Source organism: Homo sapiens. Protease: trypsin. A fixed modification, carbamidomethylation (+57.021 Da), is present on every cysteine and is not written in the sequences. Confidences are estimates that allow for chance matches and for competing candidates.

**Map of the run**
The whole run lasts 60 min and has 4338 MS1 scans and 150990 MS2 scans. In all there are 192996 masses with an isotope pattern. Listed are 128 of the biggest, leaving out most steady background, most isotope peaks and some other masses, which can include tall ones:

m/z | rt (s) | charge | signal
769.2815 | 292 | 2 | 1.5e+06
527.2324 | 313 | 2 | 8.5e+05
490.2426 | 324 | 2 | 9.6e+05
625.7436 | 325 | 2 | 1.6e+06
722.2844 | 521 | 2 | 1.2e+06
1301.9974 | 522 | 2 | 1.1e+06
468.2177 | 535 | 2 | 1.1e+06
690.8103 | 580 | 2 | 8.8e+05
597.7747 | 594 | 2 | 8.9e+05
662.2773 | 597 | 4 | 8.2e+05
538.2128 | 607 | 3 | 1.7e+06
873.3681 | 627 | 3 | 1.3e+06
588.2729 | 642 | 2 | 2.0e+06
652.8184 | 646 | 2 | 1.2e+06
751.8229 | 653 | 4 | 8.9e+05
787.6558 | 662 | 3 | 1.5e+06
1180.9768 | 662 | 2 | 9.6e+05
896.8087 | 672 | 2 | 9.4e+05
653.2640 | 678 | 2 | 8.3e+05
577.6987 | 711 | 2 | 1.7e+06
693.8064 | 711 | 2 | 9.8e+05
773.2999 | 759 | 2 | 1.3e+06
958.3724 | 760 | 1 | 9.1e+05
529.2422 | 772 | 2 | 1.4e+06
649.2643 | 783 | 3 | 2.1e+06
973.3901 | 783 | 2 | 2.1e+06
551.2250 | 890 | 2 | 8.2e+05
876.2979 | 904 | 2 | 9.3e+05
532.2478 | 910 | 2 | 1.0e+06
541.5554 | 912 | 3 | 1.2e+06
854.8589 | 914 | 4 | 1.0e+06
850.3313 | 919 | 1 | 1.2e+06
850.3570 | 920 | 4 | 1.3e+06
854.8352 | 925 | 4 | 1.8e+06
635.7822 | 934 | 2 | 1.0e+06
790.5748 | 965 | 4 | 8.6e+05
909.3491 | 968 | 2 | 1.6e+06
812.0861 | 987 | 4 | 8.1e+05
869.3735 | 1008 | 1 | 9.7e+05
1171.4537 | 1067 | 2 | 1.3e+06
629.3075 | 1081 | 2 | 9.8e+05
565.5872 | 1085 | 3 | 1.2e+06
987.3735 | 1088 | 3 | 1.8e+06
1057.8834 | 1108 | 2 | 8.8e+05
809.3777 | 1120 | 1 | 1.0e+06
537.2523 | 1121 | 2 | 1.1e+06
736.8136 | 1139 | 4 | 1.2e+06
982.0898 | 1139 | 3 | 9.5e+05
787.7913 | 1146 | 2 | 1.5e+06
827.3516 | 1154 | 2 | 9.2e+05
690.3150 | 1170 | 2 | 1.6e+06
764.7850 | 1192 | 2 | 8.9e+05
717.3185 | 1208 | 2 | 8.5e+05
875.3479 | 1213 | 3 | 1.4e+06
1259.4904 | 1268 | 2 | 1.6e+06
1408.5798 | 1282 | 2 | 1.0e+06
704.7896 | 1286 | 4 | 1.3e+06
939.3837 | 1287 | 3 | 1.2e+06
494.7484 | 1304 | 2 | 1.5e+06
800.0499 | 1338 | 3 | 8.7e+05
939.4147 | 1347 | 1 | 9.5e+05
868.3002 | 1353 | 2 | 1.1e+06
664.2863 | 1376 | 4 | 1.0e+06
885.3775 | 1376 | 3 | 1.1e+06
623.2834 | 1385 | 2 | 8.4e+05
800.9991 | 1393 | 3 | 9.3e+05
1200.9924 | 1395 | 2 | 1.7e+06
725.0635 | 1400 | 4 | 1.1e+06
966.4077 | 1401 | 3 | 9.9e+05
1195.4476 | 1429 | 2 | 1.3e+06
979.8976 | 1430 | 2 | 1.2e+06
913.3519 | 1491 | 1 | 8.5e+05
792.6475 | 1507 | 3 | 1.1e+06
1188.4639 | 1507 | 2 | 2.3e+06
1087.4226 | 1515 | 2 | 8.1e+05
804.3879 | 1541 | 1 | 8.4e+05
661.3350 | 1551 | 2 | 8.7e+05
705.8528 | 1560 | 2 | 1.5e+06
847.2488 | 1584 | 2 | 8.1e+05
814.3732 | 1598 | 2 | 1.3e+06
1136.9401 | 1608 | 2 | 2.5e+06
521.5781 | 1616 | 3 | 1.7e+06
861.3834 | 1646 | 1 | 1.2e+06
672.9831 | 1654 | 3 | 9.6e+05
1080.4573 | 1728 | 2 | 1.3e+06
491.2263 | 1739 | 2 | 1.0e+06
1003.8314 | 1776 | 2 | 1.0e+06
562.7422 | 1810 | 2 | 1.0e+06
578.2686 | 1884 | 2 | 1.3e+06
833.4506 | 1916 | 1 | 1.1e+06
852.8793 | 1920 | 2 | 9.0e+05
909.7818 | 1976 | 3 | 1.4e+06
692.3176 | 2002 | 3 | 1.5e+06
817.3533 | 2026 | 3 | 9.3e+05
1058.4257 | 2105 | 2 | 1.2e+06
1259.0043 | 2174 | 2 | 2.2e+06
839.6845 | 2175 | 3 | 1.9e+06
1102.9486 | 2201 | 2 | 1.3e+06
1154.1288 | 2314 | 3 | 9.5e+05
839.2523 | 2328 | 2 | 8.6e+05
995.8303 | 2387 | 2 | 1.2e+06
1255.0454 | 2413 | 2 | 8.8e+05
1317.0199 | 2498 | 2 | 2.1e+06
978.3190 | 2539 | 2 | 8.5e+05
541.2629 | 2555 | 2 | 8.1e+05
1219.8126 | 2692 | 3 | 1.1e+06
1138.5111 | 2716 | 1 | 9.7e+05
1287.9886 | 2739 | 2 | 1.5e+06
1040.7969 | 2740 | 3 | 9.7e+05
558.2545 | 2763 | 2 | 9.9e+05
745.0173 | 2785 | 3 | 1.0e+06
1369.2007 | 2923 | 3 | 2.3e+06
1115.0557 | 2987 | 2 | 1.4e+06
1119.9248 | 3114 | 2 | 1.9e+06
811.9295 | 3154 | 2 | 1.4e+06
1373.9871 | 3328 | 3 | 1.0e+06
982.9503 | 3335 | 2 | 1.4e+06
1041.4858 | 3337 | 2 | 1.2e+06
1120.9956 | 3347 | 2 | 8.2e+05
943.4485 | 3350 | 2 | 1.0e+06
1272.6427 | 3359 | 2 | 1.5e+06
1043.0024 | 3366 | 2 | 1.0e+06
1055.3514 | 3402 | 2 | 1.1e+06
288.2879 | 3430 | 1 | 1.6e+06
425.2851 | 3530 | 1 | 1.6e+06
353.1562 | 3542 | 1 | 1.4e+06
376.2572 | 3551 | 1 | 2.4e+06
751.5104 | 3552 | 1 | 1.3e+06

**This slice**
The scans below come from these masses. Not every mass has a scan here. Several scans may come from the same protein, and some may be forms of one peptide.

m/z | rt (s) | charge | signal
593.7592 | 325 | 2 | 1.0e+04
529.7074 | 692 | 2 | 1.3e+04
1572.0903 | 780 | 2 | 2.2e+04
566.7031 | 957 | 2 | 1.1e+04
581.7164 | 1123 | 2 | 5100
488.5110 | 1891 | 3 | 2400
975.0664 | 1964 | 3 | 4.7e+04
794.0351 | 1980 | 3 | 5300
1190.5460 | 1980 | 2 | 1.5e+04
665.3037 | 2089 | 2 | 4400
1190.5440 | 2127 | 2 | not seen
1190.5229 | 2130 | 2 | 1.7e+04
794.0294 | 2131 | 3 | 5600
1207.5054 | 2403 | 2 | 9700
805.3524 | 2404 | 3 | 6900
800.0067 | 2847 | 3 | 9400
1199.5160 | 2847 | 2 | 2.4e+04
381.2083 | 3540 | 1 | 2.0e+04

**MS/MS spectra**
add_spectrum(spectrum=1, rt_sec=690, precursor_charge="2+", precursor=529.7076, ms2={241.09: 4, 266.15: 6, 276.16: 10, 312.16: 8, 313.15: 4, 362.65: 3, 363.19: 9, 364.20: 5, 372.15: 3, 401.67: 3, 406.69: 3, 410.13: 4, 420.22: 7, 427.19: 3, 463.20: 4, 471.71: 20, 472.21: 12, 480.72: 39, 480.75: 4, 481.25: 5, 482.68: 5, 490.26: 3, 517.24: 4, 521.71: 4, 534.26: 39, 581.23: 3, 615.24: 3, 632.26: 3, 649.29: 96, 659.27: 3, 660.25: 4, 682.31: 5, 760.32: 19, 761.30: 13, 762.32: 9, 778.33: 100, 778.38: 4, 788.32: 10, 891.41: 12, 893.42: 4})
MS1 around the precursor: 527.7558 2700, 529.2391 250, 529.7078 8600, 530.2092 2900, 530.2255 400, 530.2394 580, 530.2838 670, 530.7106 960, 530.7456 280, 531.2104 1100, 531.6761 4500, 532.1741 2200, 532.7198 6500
Best candidate: S[Phospho]LEDNGSTR
Confidence in the match: 99%
Other possibilities: -
Protein: Tensin-1 (TNS1, Q9HBL0)
Peak assignments:
276.16  y2
312.16  b3-H3PO4
363.19  y3
410.13  b3
420.22  y4
427.19  b4-H3PO4
480.72  parent-H3PO4(2+)
517.24  y5-NH3
534.26  y5
632.26  y6-NH3
649.29  y6
760.32  y7-H2O
761.30  y7-NH3
778.33  y7
891.41  y8

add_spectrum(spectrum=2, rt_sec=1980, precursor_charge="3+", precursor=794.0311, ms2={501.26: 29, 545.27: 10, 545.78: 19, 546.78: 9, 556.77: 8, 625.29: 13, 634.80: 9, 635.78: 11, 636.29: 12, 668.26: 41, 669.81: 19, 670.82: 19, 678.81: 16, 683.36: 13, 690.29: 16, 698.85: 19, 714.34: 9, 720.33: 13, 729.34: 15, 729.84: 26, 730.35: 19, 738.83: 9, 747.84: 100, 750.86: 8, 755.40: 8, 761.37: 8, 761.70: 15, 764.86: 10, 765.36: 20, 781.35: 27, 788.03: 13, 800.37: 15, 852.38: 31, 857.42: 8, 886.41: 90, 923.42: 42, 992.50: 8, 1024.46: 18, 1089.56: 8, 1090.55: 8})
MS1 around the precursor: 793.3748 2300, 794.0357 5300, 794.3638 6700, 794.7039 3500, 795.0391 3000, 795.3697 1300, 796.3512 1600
Best candidate: TDKTDEPVPGASSATAALS[Phospho]PQEK
Confidence in the match: 90%
Other possibilities: -
Protein: Tensin-1 (TNS1, Q9HBL0)
Peak assignments:
501.26  y4
668.26  y5
669.81  b14-H2O(2+)
678.81  b14(2+)
683.36  y6-H3PO4
690.29  b6
698.85  y15-H3PO4(2+)
720.33  b15-H2O(2+)
729.34  b15(2+)
729.84  b15(2+) 13C
738.83  y15-H2O(2+)
747.84  y15(2+)
761.37  parent-H3PO4(3+)
761.70  parent-H3PO4(3+) 13C
764.86  b16(2+)
781.35  y6
788.03  parent-H2O(3+)
800.37  b17(2+)
852.38  y7
886.41  b8
923.42  y8
1024.46  y9

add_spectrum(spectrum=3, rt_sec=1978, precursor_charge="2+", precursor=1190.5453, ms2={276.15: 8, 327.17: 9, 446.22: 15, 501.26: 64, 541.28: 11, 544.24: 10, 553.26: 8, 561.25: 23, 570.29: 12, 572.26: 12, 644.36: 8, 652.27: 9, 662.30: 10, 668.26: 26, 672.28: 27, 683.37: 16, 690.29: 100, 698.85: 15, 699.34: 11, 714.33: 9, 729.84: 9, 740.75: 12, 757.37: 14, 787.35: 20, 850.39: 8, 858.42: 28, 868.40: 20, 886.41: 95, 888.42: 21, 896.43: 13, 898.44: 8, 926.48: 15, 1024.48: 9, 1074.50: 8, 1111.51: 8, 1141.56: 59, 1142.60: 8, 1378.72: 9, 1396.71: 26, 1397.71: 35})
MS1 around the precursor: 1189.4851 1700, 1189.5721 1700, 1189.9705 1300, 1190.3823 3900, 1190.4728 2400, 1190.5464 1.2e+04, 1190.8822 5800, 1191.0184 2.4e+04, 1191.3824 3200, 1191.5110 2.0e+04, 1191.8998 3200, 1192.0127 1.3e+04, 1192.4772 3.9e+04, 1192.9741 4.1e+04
The same neutral mass as scan 2, at another charge and at about the same time. Shared peaks include scan 2's b6, b8, y4, y5 and y9.
Best candidate: TDKTDEPVPGASSATAALS[Phospho]PQEK
Confidence in the match: 99%
Other possibilities: -
Protein: Tensin-1 (TNS1, Q9HBL0)
Peak assignments:
276.15  y2
327.17  b3-H2O
446.22  b4
501.26  y4
561.25  b5
570.29  y5-H3PO4
662.30  y13-NH3(2+)
668.26  y5
672.28  b6-H2O
683.37  y6-H3PO4
690.29  b6
698.85  y15-H3PO4(2+)
787.35  b7
858.42  a8
868.40  b8-H2O
886.41  b8
926.48  y9-H3PO4
1024.48  y9
1111.51  b11
1141.56  parent-H3PO4(2+)
1396.71  y15-H3PO4
1397.71  y15-H3PO4 13C

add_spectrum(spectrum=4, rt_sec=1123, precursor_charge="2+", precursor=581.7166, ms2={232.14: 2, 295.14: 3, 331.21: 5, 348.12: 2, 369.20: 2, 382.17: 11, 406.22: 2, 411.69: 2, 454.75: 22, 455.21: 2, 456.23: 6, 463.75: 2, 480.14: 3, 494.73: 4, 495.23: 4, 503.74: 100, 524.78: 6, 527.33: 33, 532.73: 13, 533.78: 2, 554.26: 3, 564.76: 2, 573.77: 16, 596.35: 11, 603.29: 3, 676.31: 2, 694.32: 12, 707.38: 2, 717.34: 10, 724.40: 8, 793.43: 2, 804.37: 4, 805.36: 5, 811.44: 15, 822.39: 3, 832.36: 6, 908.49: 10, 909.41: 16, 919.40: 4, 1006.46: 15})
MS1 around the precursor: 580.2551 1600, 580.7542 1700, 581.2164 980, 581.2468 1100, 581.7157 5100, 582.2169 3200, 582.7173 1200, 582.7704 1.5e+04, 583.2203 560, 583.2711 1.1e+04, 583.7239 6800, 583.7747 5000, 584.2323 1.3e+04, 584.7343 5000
Best candidate: S[Phospho]YDNFSGHR
Confidence in the match: 90%
Other possibilities: -
Protein: Tensin-1 (TNS1, Q9HBL0)
Peak assignments:
348.12  b3-H3PO4
369.20  y3
456.23  y4
532.73  parent-H3PO4(2+)
603.29  y5
717.34  y6
832.36  y7

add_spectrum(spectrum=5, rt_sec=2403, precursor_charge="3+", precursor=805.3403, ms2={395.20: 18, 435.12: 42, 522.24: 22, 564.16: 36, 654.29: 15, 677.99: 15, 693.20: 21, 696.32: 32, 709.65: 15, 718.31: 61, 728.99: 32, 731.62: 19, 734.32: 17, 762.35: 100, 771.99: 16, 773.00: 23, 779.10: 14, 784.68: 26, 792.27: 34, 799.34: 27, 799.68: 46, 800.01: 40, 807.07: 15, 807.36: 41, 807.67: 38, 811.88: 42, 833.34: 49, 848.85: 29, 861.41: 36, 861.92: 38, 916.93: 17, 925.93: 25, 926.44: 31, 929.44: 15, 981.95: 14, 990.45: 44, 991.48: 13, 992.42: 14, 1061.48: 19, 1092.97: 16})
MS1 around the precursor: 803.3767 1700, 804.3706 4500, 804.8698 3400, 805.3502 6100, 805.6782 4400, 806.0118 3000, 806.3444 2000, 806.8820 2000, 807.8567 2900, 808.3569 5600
Best candidate: DDGM[Oxidation]EEVVGHTQGPLDGSLY[Phospho]AK
Confidence in the match: 90%
Other possibilities: -
Protein: Tensin-1 (TNS1, Q9HBL0)
Peak assignments:
395.20  int(VGHT)
435.12  b4
522.24  y9(2+)
564.16  b5
693.20  b6
709.65  y19(3+)
718.31  y6
762.35  y14(2+)
792.27  b7
799.34  parent-H2O(3+)
811.88  y15(2+)
833.34  y7
848.85  b16(2+)
861.41  y16(2+)
916.93  y17-H2O(2+)
925.93  y17(2+)
926.44  y17(2+) 13C
981.95  y18-NH3(2+)
990.45  y18(2+)

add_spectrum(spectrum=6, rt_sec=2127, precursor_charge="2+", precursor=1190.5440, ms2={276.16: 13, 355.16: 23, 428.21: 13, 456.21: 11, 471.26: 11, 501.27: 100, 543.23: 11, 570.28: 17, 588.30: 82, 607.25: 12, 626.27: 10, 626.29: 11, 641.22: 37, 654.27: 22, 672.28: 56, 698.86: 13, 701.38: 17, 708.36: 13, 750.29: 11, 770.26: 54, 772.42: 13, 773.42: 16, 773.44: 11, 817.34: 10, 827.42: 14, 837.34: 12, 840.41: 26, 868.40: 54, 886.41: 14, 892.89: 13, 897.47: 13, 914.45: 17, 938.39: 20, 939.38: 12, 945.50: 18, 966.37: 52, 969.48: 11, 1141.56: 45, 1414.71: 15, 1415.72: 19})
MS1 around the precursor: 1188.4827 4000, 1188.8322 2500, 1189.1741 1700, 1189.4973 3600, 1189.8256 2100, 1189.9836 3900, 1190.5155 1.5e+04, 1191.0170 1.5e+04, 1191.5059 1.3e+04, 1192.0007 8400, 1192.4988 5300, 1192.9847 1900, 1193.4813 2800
Best candidate: TDKT[Phospho]DEPVPGASSATAALSPQEK
Confidence in the match: 45%
Other possibilities: T[Phospho]DKTDEPVPGASSATAALSPQEK, probability 45%
Same sequence; the site is what is uncertain.
Protein: Tensin-1 (TNS1, Q9HBL0)
Peak assignments under the best match:
276.16  y2
355.16  int(PQE)
428.21  b4-H3PO4
501.27  y4
543.23  b5-H3PO4
570.28  y5-H2O
588.30  y5
641.22  b5
672.28  b6-H3PO4
698.86  y15-H2O(2+)
701.38  y6
770.26  b6
772.42  y7
868.40  b8-H3PO4
966.37  b8
969.48  y20-H3PO4(2+)
1141.56  parent-H3PO4(2+)
1414.71  y15
1415.72  y15 13C

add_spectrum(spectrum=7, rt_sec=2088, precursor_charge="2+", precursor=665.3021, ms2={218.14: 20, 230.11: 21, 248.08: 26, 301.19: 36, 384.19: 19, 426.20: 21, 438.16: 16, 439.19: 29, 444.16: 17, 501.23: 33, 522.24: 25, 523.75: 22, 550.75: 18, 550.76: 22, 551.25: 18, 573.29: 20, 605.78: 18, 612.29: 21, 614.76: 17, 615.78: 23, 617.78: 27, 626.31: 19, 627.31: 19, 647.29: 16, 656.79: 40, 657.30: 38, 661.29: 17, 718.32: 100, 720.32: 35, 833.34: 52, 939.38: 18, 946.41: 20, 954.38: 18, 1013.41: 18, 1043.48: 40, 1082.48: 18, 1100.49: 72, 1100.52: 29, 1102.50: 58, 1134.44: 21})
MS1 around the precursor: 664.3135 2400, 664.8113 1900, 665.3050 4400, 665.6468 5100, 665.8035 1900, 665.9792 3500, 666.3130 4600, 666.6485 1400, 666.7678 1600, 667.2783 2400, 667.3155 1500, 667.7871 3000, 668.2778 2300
Relative to scan 5, this peptide measures about 1084.41 Da lighter. Shared peaks include that scan's y6, y7 and y9(2+).
Best candidate: TQGPLDGSLY[Phospho]AK
Confidence in the match: 98%
Other possibilities: -
Protein: Tensin-1 (TNS1, Q9HBL0)
Peak assignments:
384.19  b4
522.24  y9(2+)
550.76  y10(2+)
605.78  y11-H2O(2+)
612.29  b6
656.79  parent-NH3(2+)
661.29  y5
718.32  y6
833.34  y7
946.41  y8
1043.48  y9
1082.48  y10-H2O
1100.49  y10

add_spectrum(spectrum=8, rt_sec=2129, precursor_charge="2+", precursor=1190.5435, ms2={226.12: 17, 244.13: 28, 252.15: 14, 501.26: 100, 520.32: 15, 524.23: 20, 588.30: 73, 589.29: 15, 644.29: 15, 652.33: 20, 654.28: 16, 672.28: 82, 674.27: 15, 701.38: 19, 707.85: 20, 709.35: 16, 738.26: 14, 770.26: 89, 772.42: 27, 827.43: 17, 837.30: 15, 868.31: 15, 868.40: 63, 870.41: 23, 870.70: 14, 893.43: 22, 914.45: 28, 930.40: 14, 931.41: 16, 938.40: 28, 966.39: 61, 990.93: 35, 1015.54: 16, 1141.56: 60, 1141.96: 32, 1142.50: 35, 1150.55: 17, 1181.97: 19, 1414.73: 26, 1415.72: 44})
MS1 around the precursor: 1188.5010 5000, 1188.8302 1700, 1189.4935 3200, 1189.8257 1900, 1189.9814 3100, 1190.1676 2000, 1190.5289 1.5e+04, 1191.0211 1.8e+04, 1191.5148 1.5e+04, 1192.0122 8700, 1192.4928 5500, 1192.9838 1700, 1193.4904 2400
Best candidate: T[Phospho]DKTDEPVPGASSATAALSPQEK
Confidence in the match: 60%
Other possibilities: TDKT[Phospho]DEPVPGASSATAALSPQEK, probability 30%
Same sequence; the site is what is uncertain.
Protein: Tensin-1 (TNS1, Q9HBL0)
Peak assignments under the best match:
226.12  int(PQ)
244.13  int(DK)
501.26  y4
588.30  y5
672.28  b6-H3PO4
674.27  b13-H2O(2+)
701.38  y6
707.85  y15(2+)
770.26  b6
772.42  y7
868.40  b8-H3PO4
931.41  b19-H2O(2+)
966.39  b8
1015.54  y10
1141.56  parent-H3PO4(2+)
1414.73  y15

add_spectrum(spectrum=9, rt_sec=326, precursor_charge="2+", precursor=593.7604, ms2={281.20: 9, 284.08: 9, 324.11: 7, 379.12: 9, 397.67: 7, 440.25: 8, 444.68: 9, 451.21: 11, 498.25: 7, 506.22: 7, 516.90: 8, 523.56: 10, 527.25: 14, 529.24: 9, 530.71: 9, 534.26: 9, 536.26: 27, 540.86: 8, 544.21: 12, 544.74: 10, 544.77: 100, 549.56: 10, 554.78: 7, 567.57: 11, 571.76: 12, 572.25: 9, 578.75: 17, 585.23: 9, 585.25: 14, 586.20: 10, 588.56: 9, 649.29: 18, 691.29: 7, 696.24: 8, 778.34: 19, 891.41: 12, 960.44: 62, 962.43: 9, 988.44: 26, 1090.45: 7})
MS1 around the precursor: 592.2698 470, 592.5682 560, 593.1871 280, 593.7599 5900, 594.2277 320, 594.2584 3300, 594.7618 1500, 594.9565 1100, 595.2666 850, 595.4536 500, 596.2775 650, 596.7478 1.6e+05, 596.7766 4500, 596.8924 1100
Compared with scan 1, this peptide measures about 128.11 Da heavier. Recurring here: that scan's y5, y6, y7 and y8.
Best candidate: KS[Phospho]LEDNGSTR
Confidence in the match: 99%
Other possibilities: -
Protein: Tensin-1 (TNS1, Q9HBL0)
Peak assignments:
440.25  b4-H3PO4
534.26  y5
544.77  parent-H3PO4(2+)
585.25  parent-NH3(2+)
649.29  y6
778.34  y7
891.41  y8
960.44  y9-H3PO4

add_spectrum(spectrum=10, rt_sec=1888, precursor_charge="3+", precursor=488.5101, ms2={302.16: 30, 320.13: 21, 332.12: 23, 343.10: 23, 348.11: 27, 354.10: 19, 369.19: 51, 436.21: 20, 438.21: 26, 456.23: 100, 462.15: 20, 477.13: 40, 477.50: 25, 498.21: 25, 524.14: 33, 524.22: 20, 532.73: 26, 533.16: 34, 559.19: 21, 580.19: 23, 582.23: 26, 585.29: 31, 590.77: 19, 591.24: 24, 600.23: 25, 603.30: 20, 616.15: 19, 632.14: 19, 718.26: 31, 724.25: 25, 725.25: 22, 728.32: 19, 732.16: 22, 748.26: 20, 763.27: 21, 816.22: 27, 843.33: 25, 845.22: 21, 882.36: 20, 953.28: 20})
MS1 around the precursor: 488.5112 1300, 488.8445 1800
Against scan 4, the neutral mass is about 301.09 Da heavier. Recurring here: that scan's y3, y4 and y5.
Best candidate: WDS[Phospho]YDNFSGHR
Confidence in the match: 98%
Other possibilities: -
Protein: Tensin-1 (TNS1, Q9HBL0)
Peak assignments:
302.16  y5(2+)
369.19  y3
438.21  y4-H2O
456.23  y4
498.21  y8(2+)
532.73  y9-H3PO4(2+)
585.29  y5-H2O
603.30  y5
763.27  b6-H3PO4

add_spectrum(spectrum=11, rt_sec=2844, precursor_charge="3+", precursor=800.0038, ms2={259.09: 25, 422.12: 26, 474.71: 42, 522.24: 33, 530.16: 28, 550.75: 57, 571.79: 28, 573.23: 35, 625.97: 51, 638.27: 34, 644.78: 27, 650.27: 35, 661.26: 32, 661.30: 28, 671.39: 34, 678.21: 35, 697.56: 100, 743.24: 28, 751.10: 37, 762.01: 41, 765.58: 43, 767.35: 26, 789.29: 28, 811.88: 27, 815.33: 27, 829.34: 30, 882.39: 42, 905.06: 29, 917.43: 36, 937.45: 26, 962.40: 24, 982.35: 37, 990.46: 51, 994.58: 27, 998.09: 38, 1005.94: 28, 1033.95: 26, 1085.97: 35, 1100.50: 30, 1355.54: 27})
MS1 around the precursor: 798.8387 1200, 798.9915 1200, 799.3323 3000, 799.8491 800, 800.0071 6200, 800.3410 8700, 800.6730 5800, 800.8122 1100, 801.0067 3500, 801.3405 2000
Best candidate: DDGMEEVVGHTQGPLDGSLY[Phospho]AK
Confidence in the match: 40%
Other possibilities: DDGMEEVVGHTQGPLDGS[Phospho]LYAK, probability 20%
Same sequence; the site is what is uncertain.
Protein: Tensin-1 (TNS1, Q9HBL0), if the peptide is right
Peak assignments under the best match:
522.24  y9(2+)
530.16  b5-H2O
550.75  y10(2+)
661.30  y5
767.35  parent-H3PO4(3+)
811.88  y15(2+)
815.33  y7-H2O
917.43  y17-NH3(2+)
990.46  y18(2+)
1100.50  y10
1355.54  b13

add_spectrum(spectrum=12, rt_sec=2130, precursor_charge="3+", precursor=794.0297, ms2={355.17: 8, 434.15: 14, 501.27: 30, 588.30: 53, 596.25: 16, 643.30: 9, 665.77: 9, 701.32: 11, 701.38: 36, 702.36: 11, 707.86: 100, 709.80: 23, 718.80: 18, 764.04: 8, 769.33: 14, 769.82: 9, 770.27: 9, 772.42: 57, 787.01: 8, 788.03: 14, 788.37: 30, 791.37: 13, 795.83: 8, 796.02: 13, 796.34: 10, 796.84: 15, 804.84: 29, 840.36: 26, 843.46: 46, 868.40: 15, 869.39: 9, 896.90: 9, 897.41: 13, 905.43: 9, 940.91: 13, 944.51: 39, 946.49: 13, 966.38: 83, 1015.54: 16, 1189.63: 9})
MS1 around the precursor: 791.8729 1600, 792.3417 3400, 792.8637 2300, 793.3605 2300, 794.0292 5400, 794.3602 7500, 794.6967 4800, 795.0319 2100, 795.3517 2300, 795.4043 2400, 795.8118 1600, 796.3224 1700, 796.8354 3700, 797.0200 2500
Best candidate: T[Phospho]DKTDEPVPGASSATAALSPQEK
Confidence in the match: 55%
Other possibilities: TDKT[Phospho]DEPVPGASSATAALSPQEK, probability 45%
Same sequence; the site is what is uncertain.
Protein: Tensin-1 (TNS1, Q9HBL0)
Peak assignments under the best match:
434.15  b7(2+)
501.27  y4
588.30  y5
596.25  b11(2+)
701.38  y6
707.86  y15(2+)
709.80  b14-H2O(2+)
718.80  b14(2+)
769.33  b15(2+)
770.27  b6
772.42  y7
788.03  parent-H2O(3+)
788.37  parent-NH3(3+)
791.37  b17-H3PO4(2+)
795.83  b16-H2O(2+)
796.34  b16-NH3(2+)
796.84  b16-NH3(2+) 13C
804.84  b16(2+)
840.36  b17(2+)
843.46  y8
868.40  b8-H3PO4
896.90  b18(2+)
944.51  y9
966.38  b8
1015.54  y10

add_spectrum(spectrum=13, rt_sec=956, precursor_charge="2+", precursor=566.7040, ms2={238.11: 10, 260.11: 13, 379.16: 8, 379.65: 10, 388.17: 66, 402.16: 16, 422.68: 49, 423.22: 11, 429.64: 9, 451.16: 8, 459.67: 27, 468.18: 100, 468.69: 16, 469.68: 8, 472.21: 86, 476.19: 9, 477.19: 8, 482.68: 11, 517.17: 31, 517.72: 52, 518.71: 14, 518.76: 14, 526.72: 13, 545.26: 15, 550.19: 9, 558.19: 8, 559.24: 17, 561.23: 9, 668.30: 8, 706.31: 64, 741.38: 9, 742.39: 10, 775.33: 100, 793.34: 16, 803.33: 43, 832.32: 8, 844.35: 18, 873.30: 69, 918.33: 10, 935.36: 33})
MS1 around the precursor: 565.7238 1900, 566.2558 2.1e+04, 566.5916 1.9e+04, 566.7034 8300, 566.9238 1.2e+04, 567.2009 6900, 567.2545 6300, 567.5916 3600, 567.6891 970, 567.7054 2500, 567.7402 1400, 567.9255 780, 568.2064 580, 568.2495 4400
Best candidate: VCS[Phospho]FSCHR
Confidence in the match: 99%
Other possibilities: -
Protein: Tensin-1 (TNS1, Q9HBL0)
Peak assignments:
388.17  y6-H3PO4(2+)
468.18  y7-H3PO4(2+)
472.21  y3
476.19  b4-H3PO4
517.17  y7(2+)
517.72  parent-H3PO4(2+)
558.19  parent-NH3(2+)
559.24  y4
706.31  y5
775.33  y6-H3PO4
873.30  y6
935.36  y7-H3PO4

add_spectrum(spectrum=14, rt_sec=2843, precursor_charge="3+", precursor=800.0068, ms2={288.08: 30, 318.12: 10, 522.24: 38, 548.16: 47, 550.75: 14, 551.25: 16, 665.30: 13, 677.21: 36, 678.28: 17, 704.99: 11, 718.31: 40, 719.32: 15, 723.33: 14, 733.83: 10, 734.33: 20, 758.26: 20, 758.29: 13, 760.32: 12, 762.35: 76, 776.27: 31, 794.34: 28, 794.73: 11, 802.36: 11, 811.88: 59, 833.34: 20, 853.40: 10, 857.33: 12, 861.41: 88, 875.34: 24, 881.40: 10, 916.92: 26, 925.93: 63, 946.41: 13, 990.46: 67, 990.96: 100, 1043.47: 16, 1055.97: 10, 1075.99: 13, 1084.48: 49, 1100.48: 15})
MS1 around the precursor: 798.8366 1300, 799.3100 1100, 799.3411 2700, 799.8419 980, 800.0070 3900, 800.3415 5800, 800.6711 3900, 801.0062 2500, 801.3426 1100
Relative to scan 5, this peptide measures about 16.00 Da lighter. The peaks in common include scan 5's y6, y7, y9(2+), y14(2+), y15(2+), y16(2+), y17(2+) and y18(2+). Moved by the same mass: scan 5's b5 to 548.16, b6 to 677.21, b7 to 776.27.
Best candidate: DDGMEEVVGHTQGPLDGSLY[Phospho]AK
Confidence in the match: 99%
Other possibilities: -
Protein: Tensin-1 (TNS1, Q9HBL0)
Peak assignments:
288.08  b3
522.24  y9(2+)
548.16  b5
550.75  y10(2+)
551.25  y10(2+) 13C
665.30  y12(2+)
677.21  b6
678.28  b13(2+)
718.31  y6
723.33  y20(3+)
733.83  y13(2+)
758.26  b7-H2O
762.35  y14(2+)
776.27  b7
794.34  parent-NH3(3+)
811.88  y15(2+)
833.34  y7
857.33  b8-H2O
861.41  y16(2+)
875.34  b8
916.92  y17-H2O(2+)
925.93  y17(2+)
946.41  y8
990.46  y18(2+)
990.96  y18(2+) 13C
1043.47  y9
1055.97  y19(2+)
1075.99  y20-NH3(2+)
1084.48  y20(2+)
1100.48  y10

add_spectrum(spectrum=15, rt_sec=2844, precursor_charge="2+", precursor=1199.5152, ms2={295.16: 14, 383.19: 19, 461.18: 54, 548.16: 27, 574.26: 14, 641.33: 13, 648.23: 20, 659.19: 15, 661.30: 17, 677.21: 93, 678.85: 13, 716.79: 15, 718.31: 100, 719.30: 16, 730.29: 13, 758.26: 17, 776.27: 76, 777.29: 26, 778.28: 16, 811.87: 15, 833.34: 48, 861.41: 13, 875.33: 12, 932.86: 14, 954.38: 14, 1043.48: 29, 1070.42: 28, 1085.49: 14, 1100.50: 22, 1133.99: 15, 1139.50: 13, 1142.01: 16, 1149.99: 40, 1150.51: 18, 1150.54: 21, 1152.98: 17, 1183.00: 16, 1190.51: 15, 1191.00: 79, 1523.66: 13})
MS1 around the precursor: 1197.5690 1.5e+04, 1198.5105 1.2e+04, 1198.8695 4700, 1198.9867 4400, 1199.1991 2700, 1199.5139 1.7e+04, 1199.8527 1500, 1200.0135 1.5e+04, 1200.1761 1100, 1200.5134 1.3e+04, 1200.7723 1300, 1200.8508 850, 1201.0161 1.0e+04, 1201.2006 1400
The same neutral mass as scan 14, in a different charge state and at about the same time. Shared peaks include that scan's b7, b8, y6, y7, y9, y10, y15(2+) and y16(2+).
Best candidate: DDGMEEVVGHTQGPLDGSLY[Phospho]AK
Confidence in the match: 99%
Other possibilities: -
Protein: Tensin-1 (TNS1, Q9HBL0)
Peak assignments:
383.19  int(GPLD)
461.18  y3
548.16  b5
574.26  y4
659.19  b6-H2O
661.30  y5
677.21  b6
718.31  y6
758.26  b7-H2O
776.27  b7
811.87  y15(2+)
833.34  y7
861.41  y16(2+)
875.33  b8
1043.48  y9
1100.50  y10
1142.01  y21(2+)
1150.54  parent-H3PO4(2+)
1190.51  parent-H2O(2+)
1191.00  parent-NH3(2+)
1523.66  y14

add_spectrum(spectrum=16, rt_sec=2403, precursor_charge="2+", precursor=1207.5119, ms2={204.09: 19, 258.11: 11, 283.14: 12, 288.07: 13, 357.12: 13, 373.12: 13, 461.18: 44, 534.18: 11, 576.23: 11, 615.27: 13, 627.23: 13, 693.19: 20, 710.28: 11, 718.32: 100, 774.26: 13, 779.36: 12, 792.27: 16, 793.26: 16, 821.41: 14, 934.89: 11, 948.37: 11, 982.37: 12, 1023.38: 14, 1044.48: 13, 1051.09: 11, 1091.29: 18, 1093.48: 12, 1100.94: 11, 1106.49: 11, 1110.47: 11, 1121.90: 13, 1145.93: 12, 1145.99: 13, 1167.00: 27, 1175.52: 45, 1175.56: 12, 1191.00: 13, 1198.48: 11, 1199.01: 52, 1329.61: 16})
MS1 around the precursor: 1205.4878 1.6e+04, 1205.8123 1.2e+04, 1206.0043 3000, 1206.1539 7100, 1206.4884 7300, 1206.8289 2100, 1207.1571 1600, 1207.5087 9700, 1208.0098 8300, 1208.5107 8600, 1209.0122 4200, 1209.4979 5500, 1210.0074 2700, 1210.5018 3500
Same neutral mass as scan 5, in a different charge state and at about the same time. The peaks in common include scan 5's b6, b7 and y6.
Best candidate: DDGM[Oxidation]EEVVGHTQGPLDGSLY[Phospho]AK
Confidence in the match: 90%
Other possibilities: -
Protein: Tensin-1 (TNS1, Q9HBL0)
Peak assignments:
283.14  int(QGP)
461.18  y3
693.19  b6
718.32  y6
774.26  b7-H2O
792.27  b7
948.37  b9
1175.52  parent-CH4SO(2+)
1199.01  parent-NH3(2+)
1329.61  y12

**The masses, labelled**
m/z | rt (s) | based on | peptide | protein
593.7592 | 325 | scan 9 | KS[Phospho]LEDNGSTR | TNS1
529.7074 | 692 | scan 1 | S[Phospho]LEDNGSTR | TNS1
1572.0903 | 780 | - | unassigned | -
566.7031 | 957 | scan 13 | VCS[Phospho]FSCHR | TNS1
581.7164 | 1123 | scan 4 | S[Phospho]YDNFSGHR | TNS1
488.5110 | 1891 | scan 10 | WDS[Phospho]YDNFSGHR | TNS1
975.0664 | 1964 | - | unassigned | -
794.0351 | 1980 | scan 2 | TDKTDEPVPGASSATAALS[Phospho]PQEK | TNS1
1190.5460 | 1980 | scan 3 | TDKTDEPVPGASSATAALS[Phospho]PQEK | TNS1
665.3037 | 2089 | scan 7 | TQGPLDGSLY[Phospho]AK | TNS1
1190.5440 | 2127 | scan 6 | TDKT[Phospho]DEPVPGASSATAALSPQEK (site uncertain) | TNS1
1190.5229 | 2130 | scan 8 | T[Phospho]DKTDEPVPGASSATAALSPQEK (site uncertain) | TNS1
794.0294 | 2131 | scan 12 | T[Phospho]DKTDEPVPGASSATAALSPQEK (site uncertain) | TNS1
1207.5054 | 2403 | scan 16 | DDGM[Oxidation]EEVVGHTQGPLDGSLY[Phospho]AK | TNS1
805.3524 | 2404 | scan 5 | DDGM[Oxidation]EEVVGHTQGPLDGSLY[Phospho]AK | TNS1
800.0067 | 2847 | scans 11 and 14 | DDGMEEVVGHTQGPLDGSLY[Phospho]AK | TNS1
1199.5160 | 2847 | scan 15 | DDGMEEVVGHTQGPLDGSLY[Phospho]AK | TNS1
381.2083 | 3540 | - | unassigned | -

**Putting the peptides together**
- Scans 1, 2, 3, 4, 5, 6, 7, 8, 9, 10, 12, 13, 14, 15 and 16: 8 peptides of Tensin-1 (TNS1, Q9HBL0). These scans cover residues 50-57, 102-111, 461-493 and 540-562 of its 1839 residues. Scan 11 may belong here too.